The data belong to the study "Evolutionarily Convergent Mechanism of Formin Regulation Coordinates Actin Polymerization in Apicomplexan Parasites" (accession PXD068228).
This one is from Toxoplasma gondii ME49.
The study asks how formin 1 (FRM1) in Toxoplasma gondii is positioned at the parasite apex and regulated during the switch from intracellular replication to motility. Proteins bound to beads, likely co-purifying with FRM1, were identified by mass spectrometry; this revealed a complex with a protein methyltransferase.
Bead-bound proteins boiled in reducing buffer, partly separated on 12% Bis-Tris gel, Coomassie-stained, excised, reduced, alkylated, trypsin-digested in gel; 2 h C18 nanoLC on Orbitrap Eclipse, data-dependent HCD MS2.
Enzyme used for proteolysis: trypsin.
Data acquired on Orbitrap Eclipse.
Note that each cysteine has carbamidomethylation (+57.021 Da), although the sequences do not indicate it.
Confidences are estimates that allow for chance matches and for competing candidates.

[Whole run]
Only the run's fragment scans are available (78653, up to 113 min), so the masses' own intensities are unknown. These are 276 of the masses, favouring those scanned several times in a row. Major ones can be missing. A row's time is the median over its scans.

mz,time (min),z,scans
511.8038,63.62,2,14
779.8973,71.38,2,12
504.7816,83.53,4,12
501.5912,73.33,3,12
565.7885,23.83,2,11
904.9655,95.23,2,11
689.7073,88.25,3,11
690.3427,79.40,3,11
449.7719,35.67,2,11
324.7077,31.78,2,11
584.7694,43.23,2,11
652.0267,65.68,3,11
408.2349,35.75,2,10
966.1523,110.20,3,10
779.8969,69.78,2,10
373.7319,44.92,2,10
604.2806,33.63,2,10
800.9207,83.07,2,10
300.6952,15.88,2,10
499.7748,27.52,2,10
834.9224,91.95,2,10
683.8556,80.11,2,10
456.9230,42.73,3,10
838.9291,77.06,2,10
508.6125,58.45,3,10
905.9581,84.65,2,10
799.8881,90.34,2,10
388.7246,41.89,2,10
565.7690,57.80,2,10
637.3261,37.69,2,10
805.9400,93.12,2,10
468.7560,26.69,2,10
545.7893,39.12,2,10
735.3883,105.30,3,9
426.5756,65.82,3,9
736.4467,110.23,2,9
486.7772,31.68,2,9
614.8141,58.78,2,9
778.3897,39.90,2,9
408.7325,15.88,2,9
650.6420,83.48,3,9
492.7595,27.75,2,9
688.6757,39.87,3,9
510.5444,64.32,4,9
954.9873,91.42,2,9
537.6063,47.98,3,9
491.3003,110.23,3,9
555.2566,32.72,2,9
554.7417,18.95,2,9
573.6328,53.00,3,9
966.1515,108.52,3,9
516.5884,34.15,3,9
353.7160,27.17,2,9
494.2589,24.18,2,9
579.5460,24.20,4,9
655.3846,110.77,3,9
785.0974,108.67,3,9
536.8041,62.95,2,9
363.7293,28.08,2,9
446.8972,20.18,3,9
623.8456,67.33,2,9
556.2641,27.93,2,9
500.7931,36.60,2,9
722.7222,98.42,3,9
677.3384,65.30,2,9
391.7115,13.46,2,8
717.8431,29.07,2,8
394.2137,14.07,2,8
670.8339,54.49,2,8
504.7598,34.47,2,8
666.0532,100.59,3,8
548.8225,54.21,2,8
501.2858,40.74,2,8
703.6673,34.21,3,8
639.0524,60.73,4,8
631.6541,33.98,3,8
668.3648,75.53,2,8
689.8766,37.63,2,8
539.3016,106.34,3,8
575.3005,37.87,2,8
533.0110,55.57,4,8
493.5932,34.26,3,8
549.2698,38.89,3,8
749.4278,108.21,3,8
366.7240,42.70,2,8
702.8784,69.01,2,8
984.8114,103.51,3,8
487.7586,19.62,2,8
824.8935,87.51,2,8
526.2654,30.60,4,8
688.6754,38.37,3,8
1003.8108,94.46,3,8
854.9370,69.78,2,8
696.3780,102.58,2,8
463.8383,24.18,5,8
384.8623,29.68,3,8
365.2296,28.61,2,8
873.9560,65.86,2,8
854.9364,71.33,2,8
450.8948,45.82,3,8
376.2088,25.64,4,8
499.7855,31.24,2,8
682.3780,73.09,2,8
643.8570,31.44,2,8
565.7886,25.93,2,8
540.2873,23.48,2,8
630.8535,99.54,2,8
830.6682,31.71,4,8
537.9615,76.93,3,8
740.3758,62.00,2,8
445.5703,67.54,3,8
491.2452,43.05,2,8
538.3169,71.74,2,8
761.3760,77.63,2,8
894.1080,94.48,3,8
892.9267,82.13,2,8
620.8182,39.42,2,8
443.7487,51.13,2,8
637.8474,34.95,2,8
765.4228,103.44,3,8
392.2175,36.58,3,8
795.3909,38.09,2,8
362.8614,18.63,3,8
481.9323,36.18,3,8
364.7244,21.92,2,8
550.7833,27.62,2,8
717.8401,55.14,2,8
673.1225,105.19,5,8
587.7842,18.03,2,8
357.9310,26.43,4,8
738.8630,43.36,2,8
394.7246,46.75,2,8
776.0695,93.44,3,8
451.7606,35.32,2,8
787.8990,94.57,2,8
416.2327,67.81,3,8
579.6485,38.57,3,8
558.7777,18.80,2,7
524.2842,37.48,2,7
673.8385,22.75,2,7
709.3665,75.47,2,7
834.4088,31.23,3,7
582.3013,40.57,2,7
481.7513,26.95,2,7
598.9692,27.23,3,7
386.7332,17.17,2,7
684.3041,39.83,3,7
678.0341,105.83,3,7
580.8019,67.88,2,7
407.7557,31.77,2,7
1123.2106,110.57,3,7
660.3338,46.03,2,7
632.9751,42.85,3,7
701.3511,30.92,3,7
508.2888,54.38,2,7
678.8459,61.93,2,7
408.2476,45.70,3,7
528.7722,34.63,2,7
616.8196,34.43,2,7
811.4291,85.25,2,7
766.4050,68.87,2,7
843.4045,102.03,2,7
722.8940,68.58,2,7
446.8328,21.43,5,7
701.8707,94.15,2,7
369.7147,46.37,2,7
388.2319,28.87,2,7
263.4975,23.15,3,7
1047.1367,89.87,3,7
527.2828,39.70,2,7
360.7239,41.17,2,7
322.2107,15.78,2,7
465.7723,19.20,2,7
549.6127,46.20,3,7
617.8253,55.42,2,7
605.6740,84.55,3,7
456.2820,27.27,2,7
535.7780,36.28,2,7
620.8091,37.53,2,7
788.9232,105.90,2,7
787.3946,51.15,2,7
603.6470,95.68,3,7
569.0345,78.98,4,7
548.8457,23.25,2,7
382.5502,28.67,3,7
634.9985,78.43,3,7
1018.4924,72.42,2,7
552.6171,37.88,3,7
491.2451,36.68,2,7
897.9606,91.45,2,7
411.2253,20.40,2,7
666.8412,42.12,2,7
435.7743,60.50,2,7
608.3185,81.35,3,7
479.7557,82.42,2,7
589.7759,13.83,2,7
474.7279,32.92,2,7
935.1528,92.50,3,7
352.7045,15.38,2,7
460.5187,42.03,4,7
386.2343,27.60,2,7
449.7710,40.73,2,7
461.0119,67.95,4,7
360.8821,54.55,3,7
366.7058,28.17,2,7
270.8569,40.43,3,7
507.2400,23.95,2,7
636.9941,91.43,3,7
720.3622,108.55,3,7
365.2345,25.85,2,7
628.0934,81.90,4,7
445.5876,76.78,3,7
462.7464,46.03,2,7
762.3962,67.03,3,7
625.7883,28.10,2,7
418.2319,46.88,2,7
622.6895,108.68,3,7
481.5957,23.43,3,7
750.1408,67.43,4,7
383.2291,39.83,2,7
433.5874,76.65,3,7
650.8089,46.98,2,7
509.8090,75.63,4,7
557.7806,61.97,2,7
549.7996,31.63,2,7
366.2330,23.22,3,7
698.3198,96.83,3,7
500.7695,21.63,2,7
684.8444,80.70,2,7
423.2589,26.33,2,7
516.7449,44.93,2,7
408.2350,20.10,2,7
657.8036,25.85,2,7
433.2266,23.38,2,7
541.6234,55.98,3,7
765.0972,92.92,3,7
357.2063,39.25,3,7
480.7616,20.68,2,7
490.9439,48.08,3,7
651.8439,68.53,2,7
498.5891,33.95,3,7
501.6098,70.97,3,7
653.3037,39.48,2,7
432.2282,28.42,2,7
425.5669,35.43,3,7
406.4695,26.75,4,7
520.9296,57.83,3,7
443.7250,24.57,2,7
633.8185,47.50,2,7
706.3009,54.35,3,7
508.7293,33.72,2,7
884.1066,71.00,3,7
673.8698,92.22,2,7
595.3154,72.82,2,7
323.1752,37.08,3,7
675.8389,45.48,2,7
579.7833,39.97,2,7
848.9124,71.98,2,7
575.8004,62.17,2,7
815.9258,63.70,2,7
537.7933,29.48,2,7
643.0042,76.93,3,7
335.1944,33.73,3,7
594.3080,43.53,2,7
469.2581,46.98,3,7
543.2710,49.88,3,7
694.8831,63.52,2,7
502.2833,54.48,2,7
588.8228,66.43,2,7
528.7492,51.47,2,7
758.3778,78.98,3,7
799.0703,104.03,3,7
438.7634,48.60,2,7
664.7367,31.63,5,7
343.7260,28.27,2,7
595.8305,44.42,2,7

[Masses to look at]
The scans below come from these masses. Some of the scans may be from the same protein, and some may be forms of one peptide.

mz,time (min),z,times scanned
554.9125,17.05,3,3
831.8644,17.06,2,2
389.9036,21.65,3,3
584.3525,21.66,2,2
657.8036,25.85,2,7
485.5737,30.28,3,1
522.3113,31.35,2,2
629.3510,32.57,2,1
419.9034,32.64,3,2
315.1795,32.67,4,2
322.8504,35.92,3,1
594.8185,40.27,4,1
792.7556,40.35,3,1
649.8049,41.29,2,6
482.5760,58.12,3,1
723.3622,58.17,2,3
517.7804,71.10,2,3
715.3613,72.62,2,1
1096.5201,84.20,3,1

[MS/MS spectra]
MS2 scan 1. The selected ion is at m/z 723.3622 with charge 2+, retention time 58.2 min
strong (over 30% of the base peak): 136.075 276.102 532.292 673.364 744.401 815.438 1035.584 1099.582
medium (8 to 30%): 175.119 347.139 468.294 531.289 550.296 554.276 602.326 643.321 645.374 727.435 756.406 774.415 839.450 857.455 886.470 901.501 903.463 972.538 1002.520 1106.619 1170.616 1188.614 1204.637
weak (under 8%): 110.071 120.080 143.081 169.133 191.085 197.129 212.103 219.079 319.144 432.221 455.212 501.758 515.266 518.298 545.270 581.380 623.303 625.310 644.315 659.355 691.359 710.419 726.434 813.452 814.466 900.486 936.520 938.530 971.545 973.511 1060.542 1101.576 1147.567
First choice: GAM[Oxidation]APVEELPIM[Oxidation]R
Posterior probability: 99%
Competing matches: n/a
From: Helicase associated domain (Ha2) protein (TGME49_318440, A0A125YMN8)
Peak annotations: y9 = 1099.582; y9-CH4SO = 1035.584; b3 = 276.102; y4 = 532.292; y7 = 903.463; y9^2 = 550.296; y10 = 1170.616; y8 = 1002.520; y10-CH4SO = 1106.619; b4 = 347.139; y1 = 175.119; y6 = 774.415; y4-CH4SO = 468.294; y5 = 645.374; y6-H2O = 756.406; y8-CH4SO = 938.530; a4 = 319.144; y6-CH4SO = 710.419; y5-CH4SO = 581.380; b3-CH4SO = 212.103; internal PVEE = 455.212; precursor-CH4SO^2 = 691.359; y9-CH4SO^2 = 518.298; y4-NH3 = 515.266
Probable co-eluting peptide: FVHSTALTYSSSAAAAAVQER (3+, m/z 723.03): y3 = 432.221; y4 = 531.289; y5 = 602.326; b6 = 643.321; y6 = 673.364; y7 = 744.401; y8 = 815.438; b8 = 857.455; y9 = 886.470; y10 = 973.511; y11 = 1060.542; y12 = 1147.567

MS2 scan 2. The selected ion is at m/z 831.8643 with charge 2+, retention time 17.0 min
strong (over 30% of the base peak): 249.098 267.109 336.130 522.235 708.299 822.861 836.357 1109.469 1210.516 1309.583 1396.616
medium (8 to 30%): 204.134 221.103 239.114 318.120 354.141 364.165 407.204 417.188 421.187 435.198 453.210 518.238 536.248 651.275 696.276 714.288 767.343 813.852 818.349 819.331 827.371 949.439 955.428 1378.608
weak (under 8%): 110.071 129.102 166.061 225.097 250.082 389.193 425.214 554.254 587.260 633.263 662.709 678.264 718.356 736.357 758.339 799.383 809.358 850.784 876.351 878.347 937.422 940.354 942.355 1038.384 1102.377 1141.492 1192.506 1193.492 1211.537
First choice: EHSVTCIQGETGCGK
Posterior probability: 99%
Competing matches: n/a
From: Helicase associated domain (Ha2) protein (TGME49_318440, A0A125YMN8)
Peak annotations: y13 = 1396.616; y11 = 1210.516; b2 = 267.109; y7 = 708.299; b2-H2O = 249.098; y10 = 1109.469; b3-H2O = 336.130; precursor-H2O^2 = 822.861; y5 = 522.235; y12 = 1309.583; y8 = 836.357; b3 = 354.141; y8-NH3 = 819.331; b4-H2O = 435.198; y9 = 949.439; y4 = 421.187; y14^2 = 767.343; b5-H2O = 536.248; y2 = 204.134; b6-H2O = 696.276; y3 = 364.165; y13-H2O = 1378.608; b7 = 827.371; y6 = 651.275; b8 = 955.428; b4 = 453.210; b6 = 714.288; y8-H2O = 818.349; a2 = 239.114; b10 = 1141.492; b7-H2O = 809.358; b8-H2O = 937.422; y11-H2O = 1192.506; y1-H2O = 129.102; b5 = 554.254; y14-H2O^2 = 758.339; internal HS = 225.097; immonium H = 110.071; y11-NH3 = 1193.492; y6-H2O = 633.263; a4 = 425.214

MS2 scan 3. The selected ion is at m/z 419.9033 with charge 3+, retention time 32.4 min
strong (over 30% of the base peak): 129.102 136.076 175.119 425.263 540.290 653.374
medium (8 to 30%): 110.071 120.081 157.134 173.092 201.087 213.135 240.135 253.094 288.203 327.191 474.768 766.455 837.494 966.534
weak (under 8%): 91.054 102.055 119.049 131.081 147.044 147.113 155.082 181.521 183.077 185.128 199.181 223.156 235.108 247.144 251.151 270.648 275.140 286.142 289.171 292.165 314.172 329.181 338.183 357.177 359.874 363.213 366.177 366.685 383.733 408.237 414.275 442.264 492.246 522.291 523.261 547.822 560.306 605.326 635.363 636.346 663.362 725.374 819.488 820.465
First choice: YKEAILDHIR
Posterior probability: 99%
Competing matches: n/a
From: Helicase associated domain (Ha2) protein (TGME49_318440, A0A125YMN8)
Peak annotations: immonium Y = 136.076; y3 = 425.263; y5 = 653.374; y4 = 540.290; y1 = 175.119; y7 = 837.494; y6 = 766.455; internal EA = 201.087; immonium H = 110.071; y2 = 288.203; y8 = 966.534; y3^2 = 213.135; y8-H2O^2 = 474.768; internal EA-CO = 173.092; y5^2 = 327.191; internal AI-CO = 157.134; internal DH = 253.094; internal LDH = 366.177; y6^2 = 383.733; y3-NH3 = 408.237; y5-H2O = 635.363; y4-NH3 = 523.261; internal HI-CO = 223.156; b2 = 292.165; internal AI = 185.128; y5-NH3 = 636.346; b4 = 492.246; b2-NH3 = 275.140; internal EA-H2O = 183.077; y4^2 = 270.648; y9^2 = 547.822; b5 = 605.326; immonium E = 102.055; internal HI = 251.151; internal EAI = 314.172; internal KEAI = 442.264; y7-H2O = 819.488; internal KEA = 329.181; y7-NH3 = 820.465

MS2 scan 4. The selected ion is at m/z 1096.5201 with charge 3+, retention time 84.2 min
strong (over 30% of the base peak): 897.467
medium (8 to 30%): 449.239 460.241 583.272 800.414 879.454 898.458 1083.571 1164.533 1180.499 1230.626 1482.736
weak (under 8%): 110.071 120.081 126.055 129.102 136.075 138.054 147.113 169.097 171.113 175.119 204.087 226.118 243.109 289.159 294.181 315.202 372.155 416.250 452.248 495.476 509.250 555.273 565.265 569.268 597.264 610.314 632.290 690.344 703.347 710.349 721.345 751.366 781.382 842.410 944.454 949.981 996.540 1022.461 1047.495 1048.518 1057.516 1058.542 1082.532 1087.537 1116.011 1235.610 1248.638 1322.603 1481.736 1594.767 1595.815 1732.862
First choice: SSSEGLASSESSAPLTASASSYFSVPPASETPAK
Posterior probability: 90%
Competing matches: n/a
From: Helicase associated domain (Ha2) protein (TGME49_318440, A0A125YMN8)
Peak annotations: y9 = 897.467; internal PPASET = 583.272; y12 = 1230.626; y11 = 1083.571; y9^2 = 449.239; y8 = 800.414; y9-H2O = 879.454; b13 = 1180.499; y10 = 996.540; internal VPP = 294.181; y3 = 315.202; y1 = 147.113; y4 = 416.250; immonium Y = 136.075; b7 = 632.290; internal AP = 169.097; y1-H2O = 129.102; immonium F = 120.081; internal GL = 171.113

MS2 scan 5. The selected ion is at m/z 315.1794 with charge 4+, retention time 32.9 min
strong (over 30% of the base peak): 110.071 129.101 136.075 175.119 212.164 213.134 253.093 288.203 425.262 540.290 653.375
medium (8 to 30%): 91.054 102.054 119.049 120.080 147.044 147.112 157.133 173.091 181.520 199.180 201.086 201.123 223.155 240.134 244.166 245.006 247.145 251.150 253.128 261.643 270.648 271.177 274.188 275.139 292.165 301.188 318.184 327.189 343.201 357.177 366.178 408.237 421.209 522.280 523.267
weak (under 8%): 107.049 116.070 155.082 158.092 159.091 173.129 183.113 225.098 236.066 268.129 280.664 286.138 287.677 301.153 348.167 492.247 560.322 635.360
The same neutral mass as scan 3, in a different charge state. Shared peaks include that scan's y1, y2, y3, y3^2, y4, y4^2, y5 and y5^2.
First choice: YKEAILDHIR
Posterior probability: 99%
Competing matches: n/a
From: Helicase associated domain (Ha2) protein (TGME49_318440, A0A125YMN8)
Peak annotations: immonium Y = 136.075; y3 = 425.262; y4 = 540.290; y1 = 175.119; y3^2 = 213.134; y2 = 288.203; immonium H = 110.071; internal DH = 253.093; y5 = 653.375; y4^2 = 270.648; internal HI = 251.150; internal LDH = 366.178; y5^2 = 327.189; b3 = 421.209; internal HI-CO = 223.155; y4-NH3 = 523.267; y5-H2O^2 = 318.184; y3-NH3 = 408.237; b2 = 292.165; internal EA = 201.086; y4-H2O^2 = 261.643; internal EA-CO = 173.091; y4-H2O = 522.280; immonium E = 102.054; y2-NH3 = 271.177; b2-NH3 = 275.139; b4 = 492.247; internal DH-CO = 225.098; y1-NH3 = 158.092; y5-H2O = 635.360

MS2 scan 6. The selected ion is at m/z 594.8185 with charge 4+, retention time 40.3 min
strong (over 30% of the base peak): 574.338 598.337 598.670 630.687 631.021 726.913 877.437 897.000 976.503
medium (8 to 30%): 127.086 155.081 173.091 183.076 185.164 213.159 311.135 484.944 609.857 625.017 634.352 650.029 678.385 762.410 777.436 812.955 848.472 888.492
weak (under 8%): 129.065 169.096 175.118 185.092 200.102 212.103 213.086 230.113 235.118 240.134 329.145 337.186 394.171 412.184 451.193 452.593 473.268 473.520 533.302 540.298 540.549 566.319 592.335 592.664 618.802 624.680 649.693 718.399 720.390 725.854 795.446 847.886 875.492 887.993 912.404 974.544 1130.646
First choice: EAQTGPPAATPHAPVRPAGPLGAGR
Posterior probability: 99%
Competing matches: n/a
From: Helicase associated domain (Ha2) protein (TGME49_318440, A0A125YMN8)
Peak annotations: y19^2 = 897.000; y20^3 13C = 631.021; y15^2 = 726.913; y20^3 = 630.687; y19^3 13C = 598.670; y19^3 = 598.337; y12^2 = 574.338; y17^2 = 812.955; y18^2 = 848.472; y16^2 = 777.436; y13^2 = 609.857; internal GP = 155.081; b3-H2O = 311.135; internal GP-CO = 127.086; b2-H2O = 183.076; y19-NH3^2 = 888.492; y15^3 = 484.944; y14^2 = 678.385; y21^3 13C = 650.029; a2 = 173.091; y9 = 795.446; internal QT-H2O = 212.103; b3 = 329.145; internal PH = 235.118; internal PAA = 240.134; y21^3 = 649.693; internal AQ = 200.102; y1 = 175.118; internal PPAA = 337.186; internal PA = 169.096; internal QT = 230.113; y19-H2O^2 = 887.993; y15-NH3^2 = 718.399; y12-NH3 = 1130.646; y14^3 = 452.593; internal AG = 129.065; b4-H2O = 412.184

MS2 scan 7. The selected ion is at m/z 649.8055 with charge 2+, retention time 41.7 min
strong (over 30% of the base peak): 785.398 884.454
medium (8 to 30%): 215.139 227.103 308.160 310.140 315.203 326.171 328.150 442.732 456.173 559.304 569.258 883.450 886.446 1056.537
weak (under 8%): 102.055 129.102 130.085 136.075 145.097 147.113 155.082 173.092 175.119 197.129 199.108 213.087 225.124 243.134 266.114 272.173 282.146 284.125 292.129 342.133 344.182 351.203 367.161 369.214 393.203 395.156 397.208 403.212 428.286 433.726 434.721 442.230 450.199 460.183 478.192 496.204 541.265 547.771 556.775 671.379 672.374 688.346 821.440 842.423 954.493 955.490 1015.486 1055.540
First choice: EGPETPEGVMPR
Posterior probability: 99%
Competing matches: n/a
From: Helicase associated domain (Ha2) protein (TGME49_318440, A0A125YMN8)
Peak annotations: y7 = 785.398; y8 = 886.446; y5 = 559.304; internal PET = 328.150; internal PET-H2O = 310.140; y3 = 403.212; b5-H2O = 496.204; y9 = 1015.486; b3 = 284.125; b3-H2O = 266.114; y7^2 = 393.203; y6 = 688.346; y10-H2O^2 = 547.771; b4-H2O = 395.156; y10^2 = 556.775; y2 = 272.173; a1 = 102.055; y1 = 175.119; y8-H2O^2 = 434.721

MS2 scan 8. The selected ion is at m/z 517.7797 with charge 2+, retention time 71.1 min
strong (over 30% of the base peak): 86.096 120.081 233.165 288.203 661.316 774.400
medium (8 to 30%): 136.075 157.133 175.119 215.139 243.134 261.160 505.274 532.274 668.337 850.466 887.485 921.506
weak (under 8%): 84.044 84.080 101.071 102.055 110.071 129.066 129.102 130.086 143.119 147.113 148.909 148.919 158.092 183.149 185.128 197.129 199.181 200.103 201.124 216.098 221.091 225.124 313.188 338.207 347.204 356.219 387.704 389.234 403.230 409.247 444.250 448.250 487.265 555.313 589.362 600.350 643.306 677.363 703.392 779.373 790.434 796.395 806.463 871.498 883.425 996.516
First choice: FLLEEDLR
Posterior probability: 99%
Competing matches: n/a
From: Helicase associated domain (Ha2) protein (TGME49_318440, A0A125YMN8)
Peak annotations: y6 = 774.400; immonium F = 120.081; immonium L/I = 86.096; a2 = 233.165; y2 = 288.203; y5 = 661.316; b2 = 261.160; y7 = 887.485; y4 = 532.274; y1 = 175.119; internal LE-CO = 215.139; internal LE = 243.134; immonium E-H2O = 84.044; internal LLE-H2O = 338.207; y5-H2O = 643.306; y3 = 403.230; y7^2 = 444.250; internal LLE = 356.219; immonium E = 102.055; internal LE-H2O = 225.124; y1-NH3 = 158.092; y6^2 = 387.704

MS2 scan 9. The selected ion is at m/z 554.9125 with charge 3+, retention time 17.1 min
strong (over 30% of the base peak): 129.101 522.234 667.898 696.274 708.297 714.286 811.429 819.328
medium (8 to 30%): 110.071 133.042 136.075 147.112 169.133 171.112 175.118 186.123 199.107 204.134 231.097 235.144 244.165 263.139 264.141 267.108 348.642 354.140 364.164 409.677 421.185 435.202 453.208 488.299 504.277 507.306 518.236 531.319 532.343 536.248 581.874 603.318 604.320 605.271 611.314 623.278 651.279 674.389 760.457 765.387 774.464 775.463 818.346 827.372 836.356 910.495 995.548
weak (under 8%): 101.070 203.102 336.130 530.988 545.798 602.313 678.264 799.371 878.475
The same neutral mass as scan 2, at another charge and at about the same time. Shared peaks include scan 2's b7, y2, y3, y4, y5, y6, y7 and y8.
First choice: EHSVTCIQGETGCGK
Posterior probability: 99%
Competing matches: n/a
From: Helicase associated domain (Ha2) protein (TGME49_318440, A0A125YMN8)
Peak annotations: y7 = 708.297; b6 = 714.286; y8-NH3 = 819.328; y1-H2O = 129.101; y5 = 522.234; b6-H2O = 696.274; y4 = 421.185; y8 = 836.356; b5-H2O = 536.248; b7 = 827.372; y2 = 204.134; immonium C(cam) = 133.042; y3 = 364.164; y1 = 147.112; b2 = 267.108; y2-H2O = 186.123; y8-H2O^2 = 409.677; immonium H = 110.071; internal ET = 231.097; b6-H2O^2 = 348.642; b4-H2O = 435.202; y6 = 651.279; b4 = 453.208; y8-H2O = 818.346; b3 = 354.140; a7 = 799.371; immonium Q = 101.070; internal ET-CO = 203.102; b3-H2O = 336.130

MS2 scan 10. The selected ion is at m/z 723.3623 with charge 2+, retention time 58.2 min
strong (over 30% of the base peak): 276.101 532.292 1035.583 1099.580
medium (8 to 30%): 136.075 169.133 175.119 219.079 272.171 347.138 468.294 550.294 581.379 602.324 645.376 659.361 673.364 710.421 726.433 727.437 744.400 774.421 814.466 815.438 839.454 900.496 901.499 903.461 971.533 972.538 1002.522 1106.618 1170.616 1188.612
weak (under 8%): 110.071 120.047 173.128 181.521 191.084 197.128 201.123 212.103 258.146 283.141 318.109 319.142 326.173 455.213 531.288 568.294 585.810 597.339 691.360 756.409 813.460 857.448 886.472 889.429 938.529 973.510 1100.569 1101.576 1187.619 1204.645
Same precursor as scan 1 and at about the same time. The peaks in common include scan 1's y4, y5, y6, y7, y8, y9, y9^2 and y10.
First choice: GAM[Oxidation]APVEELPIM[Oxidation]R
Posterior probability: 99%
Competing matches: n/a
From: Helicase associated domain (Ha2) protein (TGME49_318440, A0A125YMN8)
Peak annotations: y9 = 1099.580; y9-CH4SO = 1035.583; b3 = 276.101; y4 = 532.292; y7 = 903.461; y10 = 1170.616; y4-CH4SO = 468.294; y10-CH4SO = 1106.618; y5 = 645.376; b4 = 347.138; y9^2 = 550.294; y6 = 774.421; y8 = 1002.522; y1 = 175.119; y5-CH4SO = 581.379; y6-CH4SO = 710.421; y8-CH4SO = 938.529; a4 = 319.142; precursor-CH4SO^2 = 691.360; internal PVE = 326.173; internal PVEE = 455.213; internal PVEEL = 568.294; b3-CH4SO = 212.103; y10^2 = 585.810; y6-H2O = 756.409; b4-CH4SO = 283.141
Probable co-eluting peptide: FVHSTALTYSSSAAAAAVQER (3+, m/z 723.03): y4 = 531.288; y5 = 602.324; y6 = 673.364; y7 = 744.400; y8 = 815.438; b8 = 857.448; y9 = 886.472; y10 = 973.510

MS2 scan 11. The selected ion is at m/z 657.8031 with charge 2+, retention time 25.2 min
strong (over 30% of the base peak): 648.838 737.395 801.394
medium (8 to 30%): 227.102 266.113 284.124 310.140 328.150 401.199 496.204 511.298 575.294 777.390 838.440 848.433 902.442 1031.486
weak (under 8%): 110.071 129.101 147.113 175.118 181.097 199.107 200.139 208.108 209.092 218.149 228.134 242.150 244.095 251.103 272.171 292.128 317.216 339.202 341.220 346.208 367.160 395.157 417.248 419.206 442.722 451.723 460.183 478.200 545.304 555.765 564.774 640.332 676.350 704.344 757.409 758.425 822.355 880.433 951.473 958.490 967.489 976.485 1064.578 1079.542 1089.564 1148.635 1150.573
Compared with scan 7, this peptide measures about 16.00 Da heavier. The peaks in common include scan 7's b3, y1 and y2. Moved by the same mass, divided by the ion's charge: scan 7's y3 to 419.206, y5 to 575.294, y6 to 704.344, y7 to 801.394, y7^2 to 401.199.
First choice: EGPETPEGVM[Oxidation]PR
Posterior probability: 99%
Competing matches: n/a
From: Helicase associated domain (Ha2) protein (TGME49_318440, A0A125YMN8)
Peak annotations: y7 = 801.394; y7-CH4SO = 737.395; y8 = 902.442; internal PET-H2O = 310.140; internal PET = 328.150; y8-CH4SO = 838.440; y5 = 575.294; y7^2 = 401.199; b3-H2O = 266.113; b5-H2O = 496.204; b3 = 284.124; y9 = 1031.486; y5-CH4SO = 511.298; b4-H2O = 395.157; y1 = 175.118; y2 = 272.171; y6 = 704.344; y8-H2O^2 = 442.722; y8^2 = 451.723; y10^2 = 564.774; y3 = 419.206; y9-CH4SO = 967.489; y10-H2O^2 = 555.765

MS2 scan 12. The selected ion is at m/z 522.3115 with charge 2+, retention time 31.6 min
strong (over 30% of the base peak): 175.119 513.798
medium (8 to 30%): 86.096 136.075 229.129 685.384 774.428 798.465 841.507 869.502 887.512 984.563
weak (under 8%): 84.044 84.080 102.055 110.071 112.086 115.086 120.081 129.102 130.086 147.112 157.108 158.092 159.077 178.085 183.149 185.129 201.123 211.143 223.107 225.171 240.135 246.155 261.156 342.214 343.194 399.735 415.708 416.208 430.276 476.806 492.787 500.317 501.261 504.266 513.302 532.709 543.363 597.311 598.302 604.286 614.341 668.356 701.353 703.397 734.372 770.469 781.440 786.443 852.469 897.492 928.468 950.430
First choice: RLACIALAR
Posterior probability: 99%
Competing matches: n/a
From: Helicase associated domain (Ha2) protein (TGME49_318440, A0A125YMN8)
Peak annotations: precursor-NH3^2 = 513.798; y1 = 175.119; y8 = 887.512; b8 = 869.502; immonium L/I = 86.096; b6 = 685.384; b7 = 798.465; y7 = 774.428; a8 = 841.507; y2-NH3 = 229.129; y1-H2O = 157.108; b5 = 614.341; b6^2 = 343.194; a7 = 770.469; y1-NH3 = 158.092; precursor-H2O^2 = 513.302; b6-NH3 = 668.356; immonium R-NH3 = 112.086; b7-NH3 = 781.440; y5 = 543.363; y6 = 703.397; b8-NH3 = 852.469; b4 = 501.261; y3-NH3 = 342.214; y4 = 430.276; b5-NH3 = 597.311; y2 = 246.155; b7^2 = 399.735; internal LA = 185.129

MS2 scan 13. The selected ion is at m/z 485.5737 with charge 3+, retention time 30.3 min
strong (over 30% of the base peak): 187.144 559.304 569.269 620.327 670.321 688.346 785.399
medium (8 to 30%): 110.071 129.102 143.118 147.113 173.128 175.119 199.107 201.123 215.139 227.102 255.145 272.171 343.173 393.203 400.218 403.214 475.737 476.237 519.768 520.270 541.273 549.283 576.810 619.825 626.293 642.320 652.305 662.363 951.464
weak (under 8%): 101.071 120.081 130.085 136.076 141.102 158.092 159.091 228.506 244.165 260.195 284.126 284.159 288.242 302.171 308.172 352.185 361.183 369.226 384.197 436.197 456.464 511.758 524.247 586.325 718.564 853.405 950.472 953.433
Relative to scan 7, the neutral mass is about 156.10 Da heavier. The peaks in common include scan 7's y1, y2, y3, y5, y6, y7 and y7^2.
First choice: REGPETPEGVMPR
Posterior probability: 99%
Competing matches: n/a
From: Helicase associated domain (Ha2) protein (TGME49_318440, A0A125YMN8)
Peak annotations: y5 = 559.304; b5 = 569.269; b6 = 670.321; y7 = 785.399; y6 = 688.346; y7^2 = 393.203; a6 = 642.320; y1 = 175.119; b3 = 343.173; a5 = 541.273; b6-H2O = 652.305; y2-NH3 = 255.145; y3 = 403.214; y2 = 272.171; y7-H2O^2 = 384.197; b9 = 953.433; internal EGP = 284.126; y1-NH3 = 158.092

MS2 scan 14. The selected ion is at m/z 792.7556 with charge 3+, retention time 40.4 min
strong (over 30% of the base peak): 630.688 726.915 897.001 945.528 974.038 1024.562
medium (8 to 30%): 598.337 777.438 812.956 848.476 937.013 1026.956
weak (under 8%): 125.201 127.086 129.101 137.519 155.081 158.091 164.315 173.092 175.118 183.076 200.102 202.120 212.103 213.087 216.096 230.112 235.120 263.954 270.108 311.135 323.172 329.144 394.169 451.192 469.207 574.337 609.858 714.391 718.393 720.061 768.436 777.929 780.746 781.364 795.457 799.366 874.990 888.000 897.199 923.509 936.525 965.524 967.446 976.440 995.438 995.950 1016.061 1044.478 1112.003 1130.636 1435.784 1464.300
The same neutral mass as scan 6, at another charge and at about the same time. Shared peaks include that scan's y1, y12^2, y13^2, y15^2, y16^2, y17^2, y18^2 and y19^2.
First choice: EAQTGPPAATPHAPVRPAGPLGAGR
Posterior probability: 99%
Competing matches: n/a
From: Helicase associated domain (Ha2) protein (TGME49_318440, A0A125YMN8)
Peak annotations: y20^2 = 945.528; y21^2 = 974.038; y19^2 = 897.001; y22^2 = 1024.562; y15^2 = 726.915; y17^2 = 812.956; y18^2 = 848.476; y16^2 = 777.438; y20-NH3^2 = 937.013; b3-H2O = 311.135; y13^2 = 609.858; y12-NH3 = 1130.636; b3 = 329.144; y12^2 = 574.337; y19-H2O^2 = 888.000; y15-NH3^2 = 718.393; internal QT-H2O = 212.103; internal GP = 155.081; b2-H2O = 183.076; y20-H2O^2 = 936.525; y1 = 175.118; internal QT = 230.112; y21-NH3^2 = 965.524; internal GP-CO = 127.086; y15-NH3 = 1435.784; internal AQ = 200.102; b5-H2O = 469.207; y16-H2O^2 = 768.436; internal GPPA = 323.172; internal PH = 235.120; a2 = 173.092; internal QT-CO = 202.120; y1-NH3 = 158.091

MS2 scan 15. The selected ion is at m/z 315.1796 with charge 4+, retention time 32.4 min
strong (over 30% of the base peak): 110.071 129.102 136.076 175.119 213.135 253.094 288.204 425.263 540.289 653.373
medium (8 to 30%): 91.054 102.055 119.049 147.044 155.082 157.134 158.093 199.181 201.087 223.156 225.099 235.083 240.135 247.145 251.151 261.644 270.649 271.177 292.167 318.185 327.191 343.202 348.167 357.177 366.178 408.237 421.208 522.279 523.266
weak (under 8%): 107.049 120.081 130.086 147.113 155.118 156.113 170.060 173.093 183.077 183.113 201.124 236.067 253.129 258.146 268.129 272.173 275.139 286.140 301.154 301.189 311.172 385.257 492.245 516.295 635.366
The same precursor as scan 5. The peaks in common include that scan's y1, y2, y3, y3^2, y4, y4^2, y5 and y5^2.
First choice: YKEAILDHIR
Posterior probability: 99%
Competing matches: n/a
From: Helicase associated domain (Ha2) protein (TGME49_318440, A0A125YMN8)
Peak annotations: immonium Y = 136.076; y3 = 425.263; y4 = 540.289; y1 = 175.119; y2 = 288.204; immonium H = 110.071; y3^2 = 213.135; internal DH = 253.094; y5 = 653.373; y4^2 = 270.649; internal LDH = 366.178; internal KE-H2O = 240.135; internal HI-CO = 223.156; b3 = 421.208; immonium E = 102.055; y3-NH3 = 408.237; y2-NH3 = 271.177; internal HI = 251.151; y1-NH3 = 158.093; y5^2 = 327.191; y5-H2O^2 = 318.185; y4-H2O^2 = 261.644; b2 = 292.167; y4-H2O = 522.279; y4-NH3 = 523.266; internal EA = 201.087; internal DH-CO = 225.099; b2-NH3 = 275.139; internal EA-H2O = 183.077; internal EA-CO = 173.093; b4 = 492.245; y5-H2O = 635.366; internal KE = 258.146

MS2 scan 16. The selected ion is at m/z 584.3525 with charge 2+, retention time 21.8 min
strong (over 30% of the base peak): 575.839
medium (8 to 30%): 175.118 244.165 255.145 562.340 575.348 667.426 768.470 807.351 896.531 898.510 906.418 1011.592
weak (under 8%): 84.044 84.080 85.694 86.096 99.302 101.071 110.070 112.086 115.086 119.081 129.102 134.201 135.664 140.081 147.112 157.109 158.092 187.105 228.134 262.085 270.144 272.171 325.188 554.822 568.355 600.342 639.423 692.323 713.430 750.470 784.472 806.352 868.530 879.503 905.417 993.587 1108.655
First choice: RLNAIVTQPR
Posterior probability: 99%
Competing matches: n/a
From: Helicase associated domain (Ha2) protein (TGME49_318440, A0A125YMN8)
Peak annotations: precursor-NH3^2 = 575.839; b8 = 896.531; y2-NH3 = 255.145; y9 = 1011.592; y8 = 898.510; b6 = 667.426; precursor-H2O^2 = 575.348; b7 = 768.470; y1 = 175.118; b5 = 568.355; internal LN = 228.134; a8 = 868.530; y2 = 272.171; y5 = 600.342; b7-H2O = 750.470; immonium R-NH3 = 112.086; b9 = 993.587; y7 = 784.472; b8-NH3 = 879.503; y1-H2O = 157.109; y6 = 713.430; immonium L/I = 86.096; immonium Q = 101.071; y1-NH3 = 158.092; immonium Q-NH3 = 84.044

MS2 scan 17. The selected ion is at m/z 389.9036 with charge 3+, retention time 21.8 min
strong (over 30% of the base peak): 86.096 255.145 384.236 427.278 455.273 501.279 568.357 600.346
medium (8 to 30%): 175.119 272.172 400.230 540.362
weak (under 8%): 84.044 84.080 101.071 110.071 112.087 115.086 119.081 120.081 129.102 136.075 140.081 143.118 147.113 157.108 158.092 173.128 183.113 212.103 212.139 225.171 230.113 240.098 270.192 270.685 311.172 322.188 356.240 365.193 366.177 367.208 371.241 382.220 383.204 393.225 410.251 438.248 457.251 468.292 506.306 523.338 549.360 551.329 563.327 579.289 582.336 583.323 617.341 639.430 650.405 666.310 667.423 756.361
The same neutral mass as scan 16, at another charge and at about the same time. Shared peaks include that scan's b5, b6, y1, y2 and y5.
First choice: RLNAIVTQPR
Posterior probability: 99%
Competing matches: n/a
From: Helicase associated domain (Ha2) protein (TGME49_318440, A0A125YMN8)
Peak annotations: b4 = 455.273; y5 = 600.346; a4 = 427.278; y4 = 501.279; immonium L/I = 86.096; b5 = 568.357; b3 = 384.236; y2-NH3 = 255.145; a5 = 540.362; y2 = 272.172; y1 = 175.119; y3 = 400.230; immonium Q = 101.071; a6 = 639.430; y5-H2O = 582.336; b6 = 667.423; y1-NH3 = 158.092; internal TQ = 230.113; b6-NH3 = 650.405; y3-NH3 = 383.204; b3-NH3 = 367.208; b2 = 270.192; immonium R-NH3 = 112.087; b4-NH3 = 438.248; y9^2 = 506.306; a3 = 356.240; immonium Q-NH3 = 84.044; internal TQ-H2O = 212.103; y1-H2O = 157.108; y5-NH3 = 583.323; y3-H2O = 382.220; b5-NH3 = 551.329

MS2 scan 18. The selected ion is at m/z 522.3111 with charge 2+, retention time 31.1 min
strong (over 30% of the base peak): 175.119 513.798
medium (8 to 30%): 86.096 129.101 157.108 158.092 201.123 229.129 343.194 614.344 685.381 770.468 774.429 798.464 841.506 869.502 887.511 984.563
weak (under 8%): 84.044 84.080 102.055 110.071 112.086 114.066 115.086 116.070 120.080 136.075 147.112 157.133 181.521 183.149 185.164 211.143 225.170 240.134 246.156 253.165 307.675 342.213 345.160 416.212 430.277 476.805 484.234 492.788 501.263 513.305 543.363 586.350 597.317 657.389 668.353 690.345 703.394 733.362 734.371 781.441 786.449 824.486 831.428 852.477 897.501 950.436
Same precursor as scan 12 and at about the same time. Shared peaks include scan 12's b8, y1, y2, y4, y5, y6, y7 and y8.
First choice: RLACIALAR
Posterior probability: 99%
Competing matches: n/a
From: Helicase associated domain (Ha2) protein (TGME49_318440, A0A125YMN8)
Peak annotations: precursor-NH3^2 = 513.798; y1 = 175.119; y8 = 887.511; b6 = 685.381; y7 = 774.429; b8 = 869.502; immonium L/I = 86.096; b7 = 798.464; a8 = 841.506; y2-NH3 = 229.129; a7 = 770.468; b6^2 = 343.194; y1-H2O = 157.108; y1-NH3 = 158.092; b5 = 614.344; b6-NH3 = 668.353; b4 = 501.263; immonium R-NH3 = 112.086; precursor-H2O^2 = 513.305; y6 = 703.394; a5 = 586.350; y4 = 430.277; y3-NH3 = 342.213; b5^2 = 307.675; b7-NH3 = 781.441; a6 = 657.389; b2-NH3 = 253.165; b8-NH3 = 852.477; y5 = 543.363; b4-NH3 = 484.234; b5-NH3 = 597.317; internal LAC = 345.160; y2 = 246.156

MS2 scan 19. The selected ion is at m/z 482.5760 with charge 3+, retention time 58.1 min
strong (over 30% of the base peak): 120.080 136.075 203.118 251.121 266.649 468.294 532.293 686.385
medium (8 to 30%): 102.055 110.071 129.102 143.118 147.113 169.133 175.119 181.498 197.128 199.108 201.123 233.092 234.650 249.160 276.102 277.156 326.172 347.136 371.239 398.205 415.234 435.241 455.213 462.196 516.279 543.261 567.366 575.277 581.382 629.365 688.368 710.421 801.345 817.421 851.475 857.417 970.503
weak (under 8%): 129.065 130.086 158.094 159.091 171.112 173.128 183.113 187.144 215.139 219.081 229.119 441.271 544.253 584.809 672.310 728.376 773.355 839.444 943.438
Same neutral mass as scan 1, at another charge and at about the same time. The peaks in common include that scan's b3, b4, y1 and y4.
First choice: GAM[Oxidation]APVEELPIM[Oxidation]R
Posterior probability: 99%
Competing matches: n/a
From: Helicase associated domain (Ha2) protein (TGME49_318440, A0A125YMN8)
Peak annotations: y4-CH4SO = 468.294; y4 = 532.293; y4^2 = 266.649; y1 = 175.119; immonium E = 102.055; y3-CH4SO = 371.239; y6-CH4SO = 710.421; b3 = 276.102; b6 = 543.261; b4 = 347.136; y3 = 435.241; y5-CH4SO = 581.382; b8 = 801.345; y4-CH4SO^2 = 234.650; b7 = 672.310; y1-NH3 = 158.094; a8 = 773.355; b2 = 129.065

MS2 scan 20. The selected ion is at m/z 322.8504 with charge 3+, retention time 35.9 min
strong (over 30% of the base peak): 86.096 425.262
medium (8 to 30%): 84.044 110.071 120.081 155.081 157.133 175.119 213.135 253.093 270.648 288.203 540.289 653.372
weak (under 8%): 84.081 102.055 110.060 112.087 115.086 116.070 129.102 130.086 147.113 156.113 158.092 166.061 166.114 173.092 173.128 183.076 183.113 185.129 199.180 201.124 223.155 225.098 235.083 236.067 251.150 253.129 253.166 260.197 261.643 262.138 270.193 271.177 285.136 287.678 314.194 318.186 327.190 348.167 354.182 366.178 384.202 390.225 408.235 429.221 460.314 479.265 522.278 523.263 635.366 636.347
Compared with scan 3, this peptide measures about 291.16 Da lighter. Recurring here: that scan's y1, y2, y3, y3^2, y4, y4^2, y5 and y5^2.
First choice: EAILDHIR
Posterior probability: 99%
Competing matches: n/a
From: Helicase associated domain (Ha2) protein (TGME49_318440, A0A125YMN8)
Peak annotations: immonium L/I = 86.096; y3 = 425.262; y4 = 540.289; y1 = 175.119; y3^2 = 213.135; immonium E-H2O = 84.044; y2 = 288.203; internal AI-CO = 157.133; immonium H = 110.071; y5 = 653.372; internal DH = 253.093; y4^2 = 270.648; internal LDH = 366.178; y5^2 = 327.190; internal HI-CO = 223.155; a1 = 102.055; y3-NH3 = 408.235; y4-H2O^2 = 261.643; b2-H2O = 183.076; internal HI = 251.150; y4-NH3 = 523.263; y1-NH3 = 158.092; y2-NH3 = 271.177; y5-H2O^2 = 318.186; a2 = 173.092; immonium R-NH3 = 112.087; internal DH-CO = 225.098; y4-H2O = 522.278; internal AI = 185.129; y5-NH3 = 636.347; y2-H2O = 270.193; y4-NH3^2 = 262.138; y5-H2O = 635.366

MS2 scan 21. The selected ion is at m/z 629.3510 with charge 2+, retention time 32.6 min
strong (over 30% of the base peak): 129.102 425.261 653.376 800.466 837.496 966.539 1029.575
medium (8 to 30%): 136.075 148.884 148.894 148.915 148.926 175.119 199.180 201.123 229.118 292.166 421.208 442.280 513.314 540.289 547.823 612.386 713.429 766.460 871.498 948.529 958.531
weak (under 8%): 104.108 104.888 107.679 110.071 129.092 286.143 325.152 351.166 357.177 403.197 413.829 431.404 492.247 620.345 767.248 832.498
Same neutral mass as scan 3, at another charge and at about the same time. The peaks in common include that scan's y1, y3, y4, y5, y6, y7, y8 and y9^2.
First choice: YKEAILDHIR
Posterior probability: 99%
Competing matches: n/a
From: Helicase associated domain (Ha2) protein (TGME49_318440, A0A125YMN8)
Peak annotations: y8 = 966.539; y7 = 837.496; y3 = 425.261; y5 = 653.376; y6 = 766.460; y9^2 = 547.823; internal LD-CO = 201.123; y1 = 175.119; b2 = 292.166; b3 = 421.208; y8-H2O = 948.529; y4 = 540.289; immonium Y = 136.075; internal LD = 229.118; b4 = 492.247; b3-H2O = 403.197; precursor-H2O^2 = 620.345; immonium H = 110.071

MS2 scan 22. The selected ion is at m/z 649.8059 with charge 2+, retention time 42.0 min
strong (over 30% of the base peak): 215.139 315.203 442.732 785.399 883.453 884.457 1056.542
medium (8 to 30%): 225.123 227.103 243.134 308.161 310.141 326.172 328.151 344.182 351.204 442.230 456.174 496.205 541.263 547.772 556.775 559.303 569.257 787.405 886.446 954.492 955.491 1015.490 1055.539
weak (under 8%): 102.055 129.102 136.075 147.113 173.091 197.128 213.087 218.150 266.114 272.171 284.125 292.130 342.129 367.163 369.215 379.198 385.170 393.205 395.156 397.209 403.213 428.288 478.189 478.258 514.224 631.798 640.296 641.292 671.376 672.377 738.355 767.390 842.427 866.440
Same precursor as scan 7 and at about the same time. Recurring here: that scan's y2, y3, y5, y7, y7^2, y8, y9 and y10^2.
First choice: EGPETPEGVMPR
Posterior probability: 99%
Competing matches: n/a
From: Helicase associated domain (Ha2) protein (TGME49_318440, A0A125YMN8)
Peak annotations: y7 = 785.399; y8 = 886.446; y5 = 559.303; internal PET = 328.151; b5-H2O = 496.205; internal PET-H2O = 310.141; y9 = 1015.490; y10-H2O^2 = 547.772; y10^2 = 556.775; b3 = 284.125; b4-H2O = 395.156; y3 = 403.213; y2 = 272.171; y7^2 = 393.205; b3-H2O = 266.114; y7-H2O = 767.390; internal GPET = 385.170; a1 = 102.055; precursor-NH3^2 = 641.292

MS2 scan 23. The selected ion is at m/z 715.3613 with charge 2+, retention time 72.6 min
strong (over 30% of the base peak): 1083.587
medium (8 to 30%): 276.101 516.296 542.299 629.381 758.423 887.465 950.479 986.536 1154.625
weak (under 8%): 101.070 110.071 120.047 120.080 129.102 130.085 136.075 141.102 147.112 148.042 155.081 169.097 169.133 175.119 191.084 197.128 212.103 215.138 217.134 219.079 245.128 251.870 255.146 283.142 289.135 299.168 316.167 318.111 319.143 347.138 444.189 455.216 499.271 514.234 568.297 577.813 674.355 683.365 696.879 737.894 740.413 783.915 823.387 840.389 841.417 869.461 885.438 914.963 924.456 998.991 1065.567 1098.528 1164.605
Compared with scan 19, this peptide measures about 16.00 Da lighter. Recurring here: that scan's b3, b4 and y1. Shifted by that mass: that scan's y4 to 516.296.
First choice: GAM[Oxidation]APVEELPIMR
Posterior probability: 99%
Competing matches: n/a
From: Helicase associated domain (Ha2) protein (TGME49_318440, A0A125YMN8)
Peak annotations: y9 = 1083.587; b3 = 276.101; y10 = 1154.625; y7 = 887.465; y4 = 516.296; y9^2 = 542.299; y5 = 629.381; y6 = 758.423; y8 = 986.536; y1 = 175.119; b4 = 347.138; internal AM[Oxidation]-CO = 191.084; precursor-CH4SO^2 = 683.365; internal PV-CO = 169.133; internal AM[Oxidation] = 219.079; y4-NH3 = 499.271; b3-CH4SO = 212.103; internal PVEE = 455.216; internal PV = 197.128; a4 = 319.143; y7-H2O = 869.461; internal AP = 169.097; b4-CH4SO = 283.142; y9-H2O = 1065.567; y6-H2O = 740.413; y10^2 = 577.813; internal PVEEL = 568.297; b5 = 444.189; internal AP-CO = 141.102; y2-NH3 = 289.135; a2 = 101.070

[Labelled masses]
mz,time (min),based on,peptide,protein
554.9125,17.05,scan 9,EHSVTCIQGETGCGK,Helicase associated domain (Ha2) protein (A0A125YMN8)
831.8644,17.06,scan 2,EHSVTCIQGETGCGK,Helicase associated domain (Ha2) protein (A0A125YMN8)
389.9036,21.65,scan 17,RLNAIVTQPR,Helicase associated domain (Ha2) protein (A0A125YMN8)
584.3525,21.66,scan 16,RLNAIVTQPR,Helicase associated domain (Ha2) protein (A0A125YMN8)
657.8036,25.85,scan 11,EGPETPEGVM[Oxidation]PR,Helicase associated domain (Ha2) protein (A0A125YMN8)
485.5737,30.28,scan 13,REGPETPEGVMPR,Helicase associated domain (Ha2) protein (A0A125YMN8)
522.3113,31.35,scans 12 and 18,RLACIALAR,Helicase associated domain (Ha2) protein (A0A125YMN8)
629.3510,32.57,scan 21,YKEAILDHIR,Helicase associated domain (Ha2) protein (A0A125YMN8)
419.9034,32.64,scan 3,YKEAILDHIR,Helicase associated domain (Ha2) protein (A0A125YMN8)
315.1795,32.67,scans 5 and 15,YKEAILDHIR,Helicase associated domain (Ha2) protein (A0A125YMN8)
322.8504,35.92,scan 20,EAILDHIR,Helicase associated domain (Ha2) protein (A0A125YMN8)
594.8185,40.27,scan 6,EAQTGPPAATPHAPVRPAGPLGAGR,Helicase associated domain (Ha2) protein (A0A125YMN8)
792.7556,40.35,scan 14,EAQTGPPAATPHAPVRPAGPLGAGR,Helicase associated domain (Ha2) protein (A0A125YMN8)
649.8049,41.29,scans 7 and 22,EGPETPEGVMPR,Helicase associated domain (Ha2) protein (A0A125YMN8)
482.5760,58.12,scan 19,GAM[Oxidation]APVEELPIM[Oxidation]R,Helicase associated domain (Ha2) protein (A0A125YMN8)
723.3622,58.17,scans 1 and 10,GAM[Oxidation]APVEELPIM[Oxidation]R,Helicase associated domain (Ha2) protein (A0A125YMN8)
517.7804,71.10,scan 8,FLLEEDLR,Helicase associated domain (Ha2) protein (A0A125YMN8)
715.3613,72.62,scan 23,GAM[Oxidation]APVEELPIMR,Helicase associated domain (Ha2) protein (A0A125YMN8)
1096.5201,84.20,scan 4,SSSEGLASSESSAPLTASASSYFSVPPASETPAK,Helicase associated domain (Ha2) protein (A0A125YMN8)

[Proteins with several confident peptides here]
- Scans 1, 2, 3, 4, 5, 6, 7, 8, 9, 10, 11, 12, 13, 14, 15, 16, 17, 18, 19, 20, 21, 22 and 23: 11 peptides of Helicase associated domain (Ha2) protein (TGME49_318440, A0A125YMN8). These scans cover residues 214-310, 317-324 and 330-361 of its 2234 residues.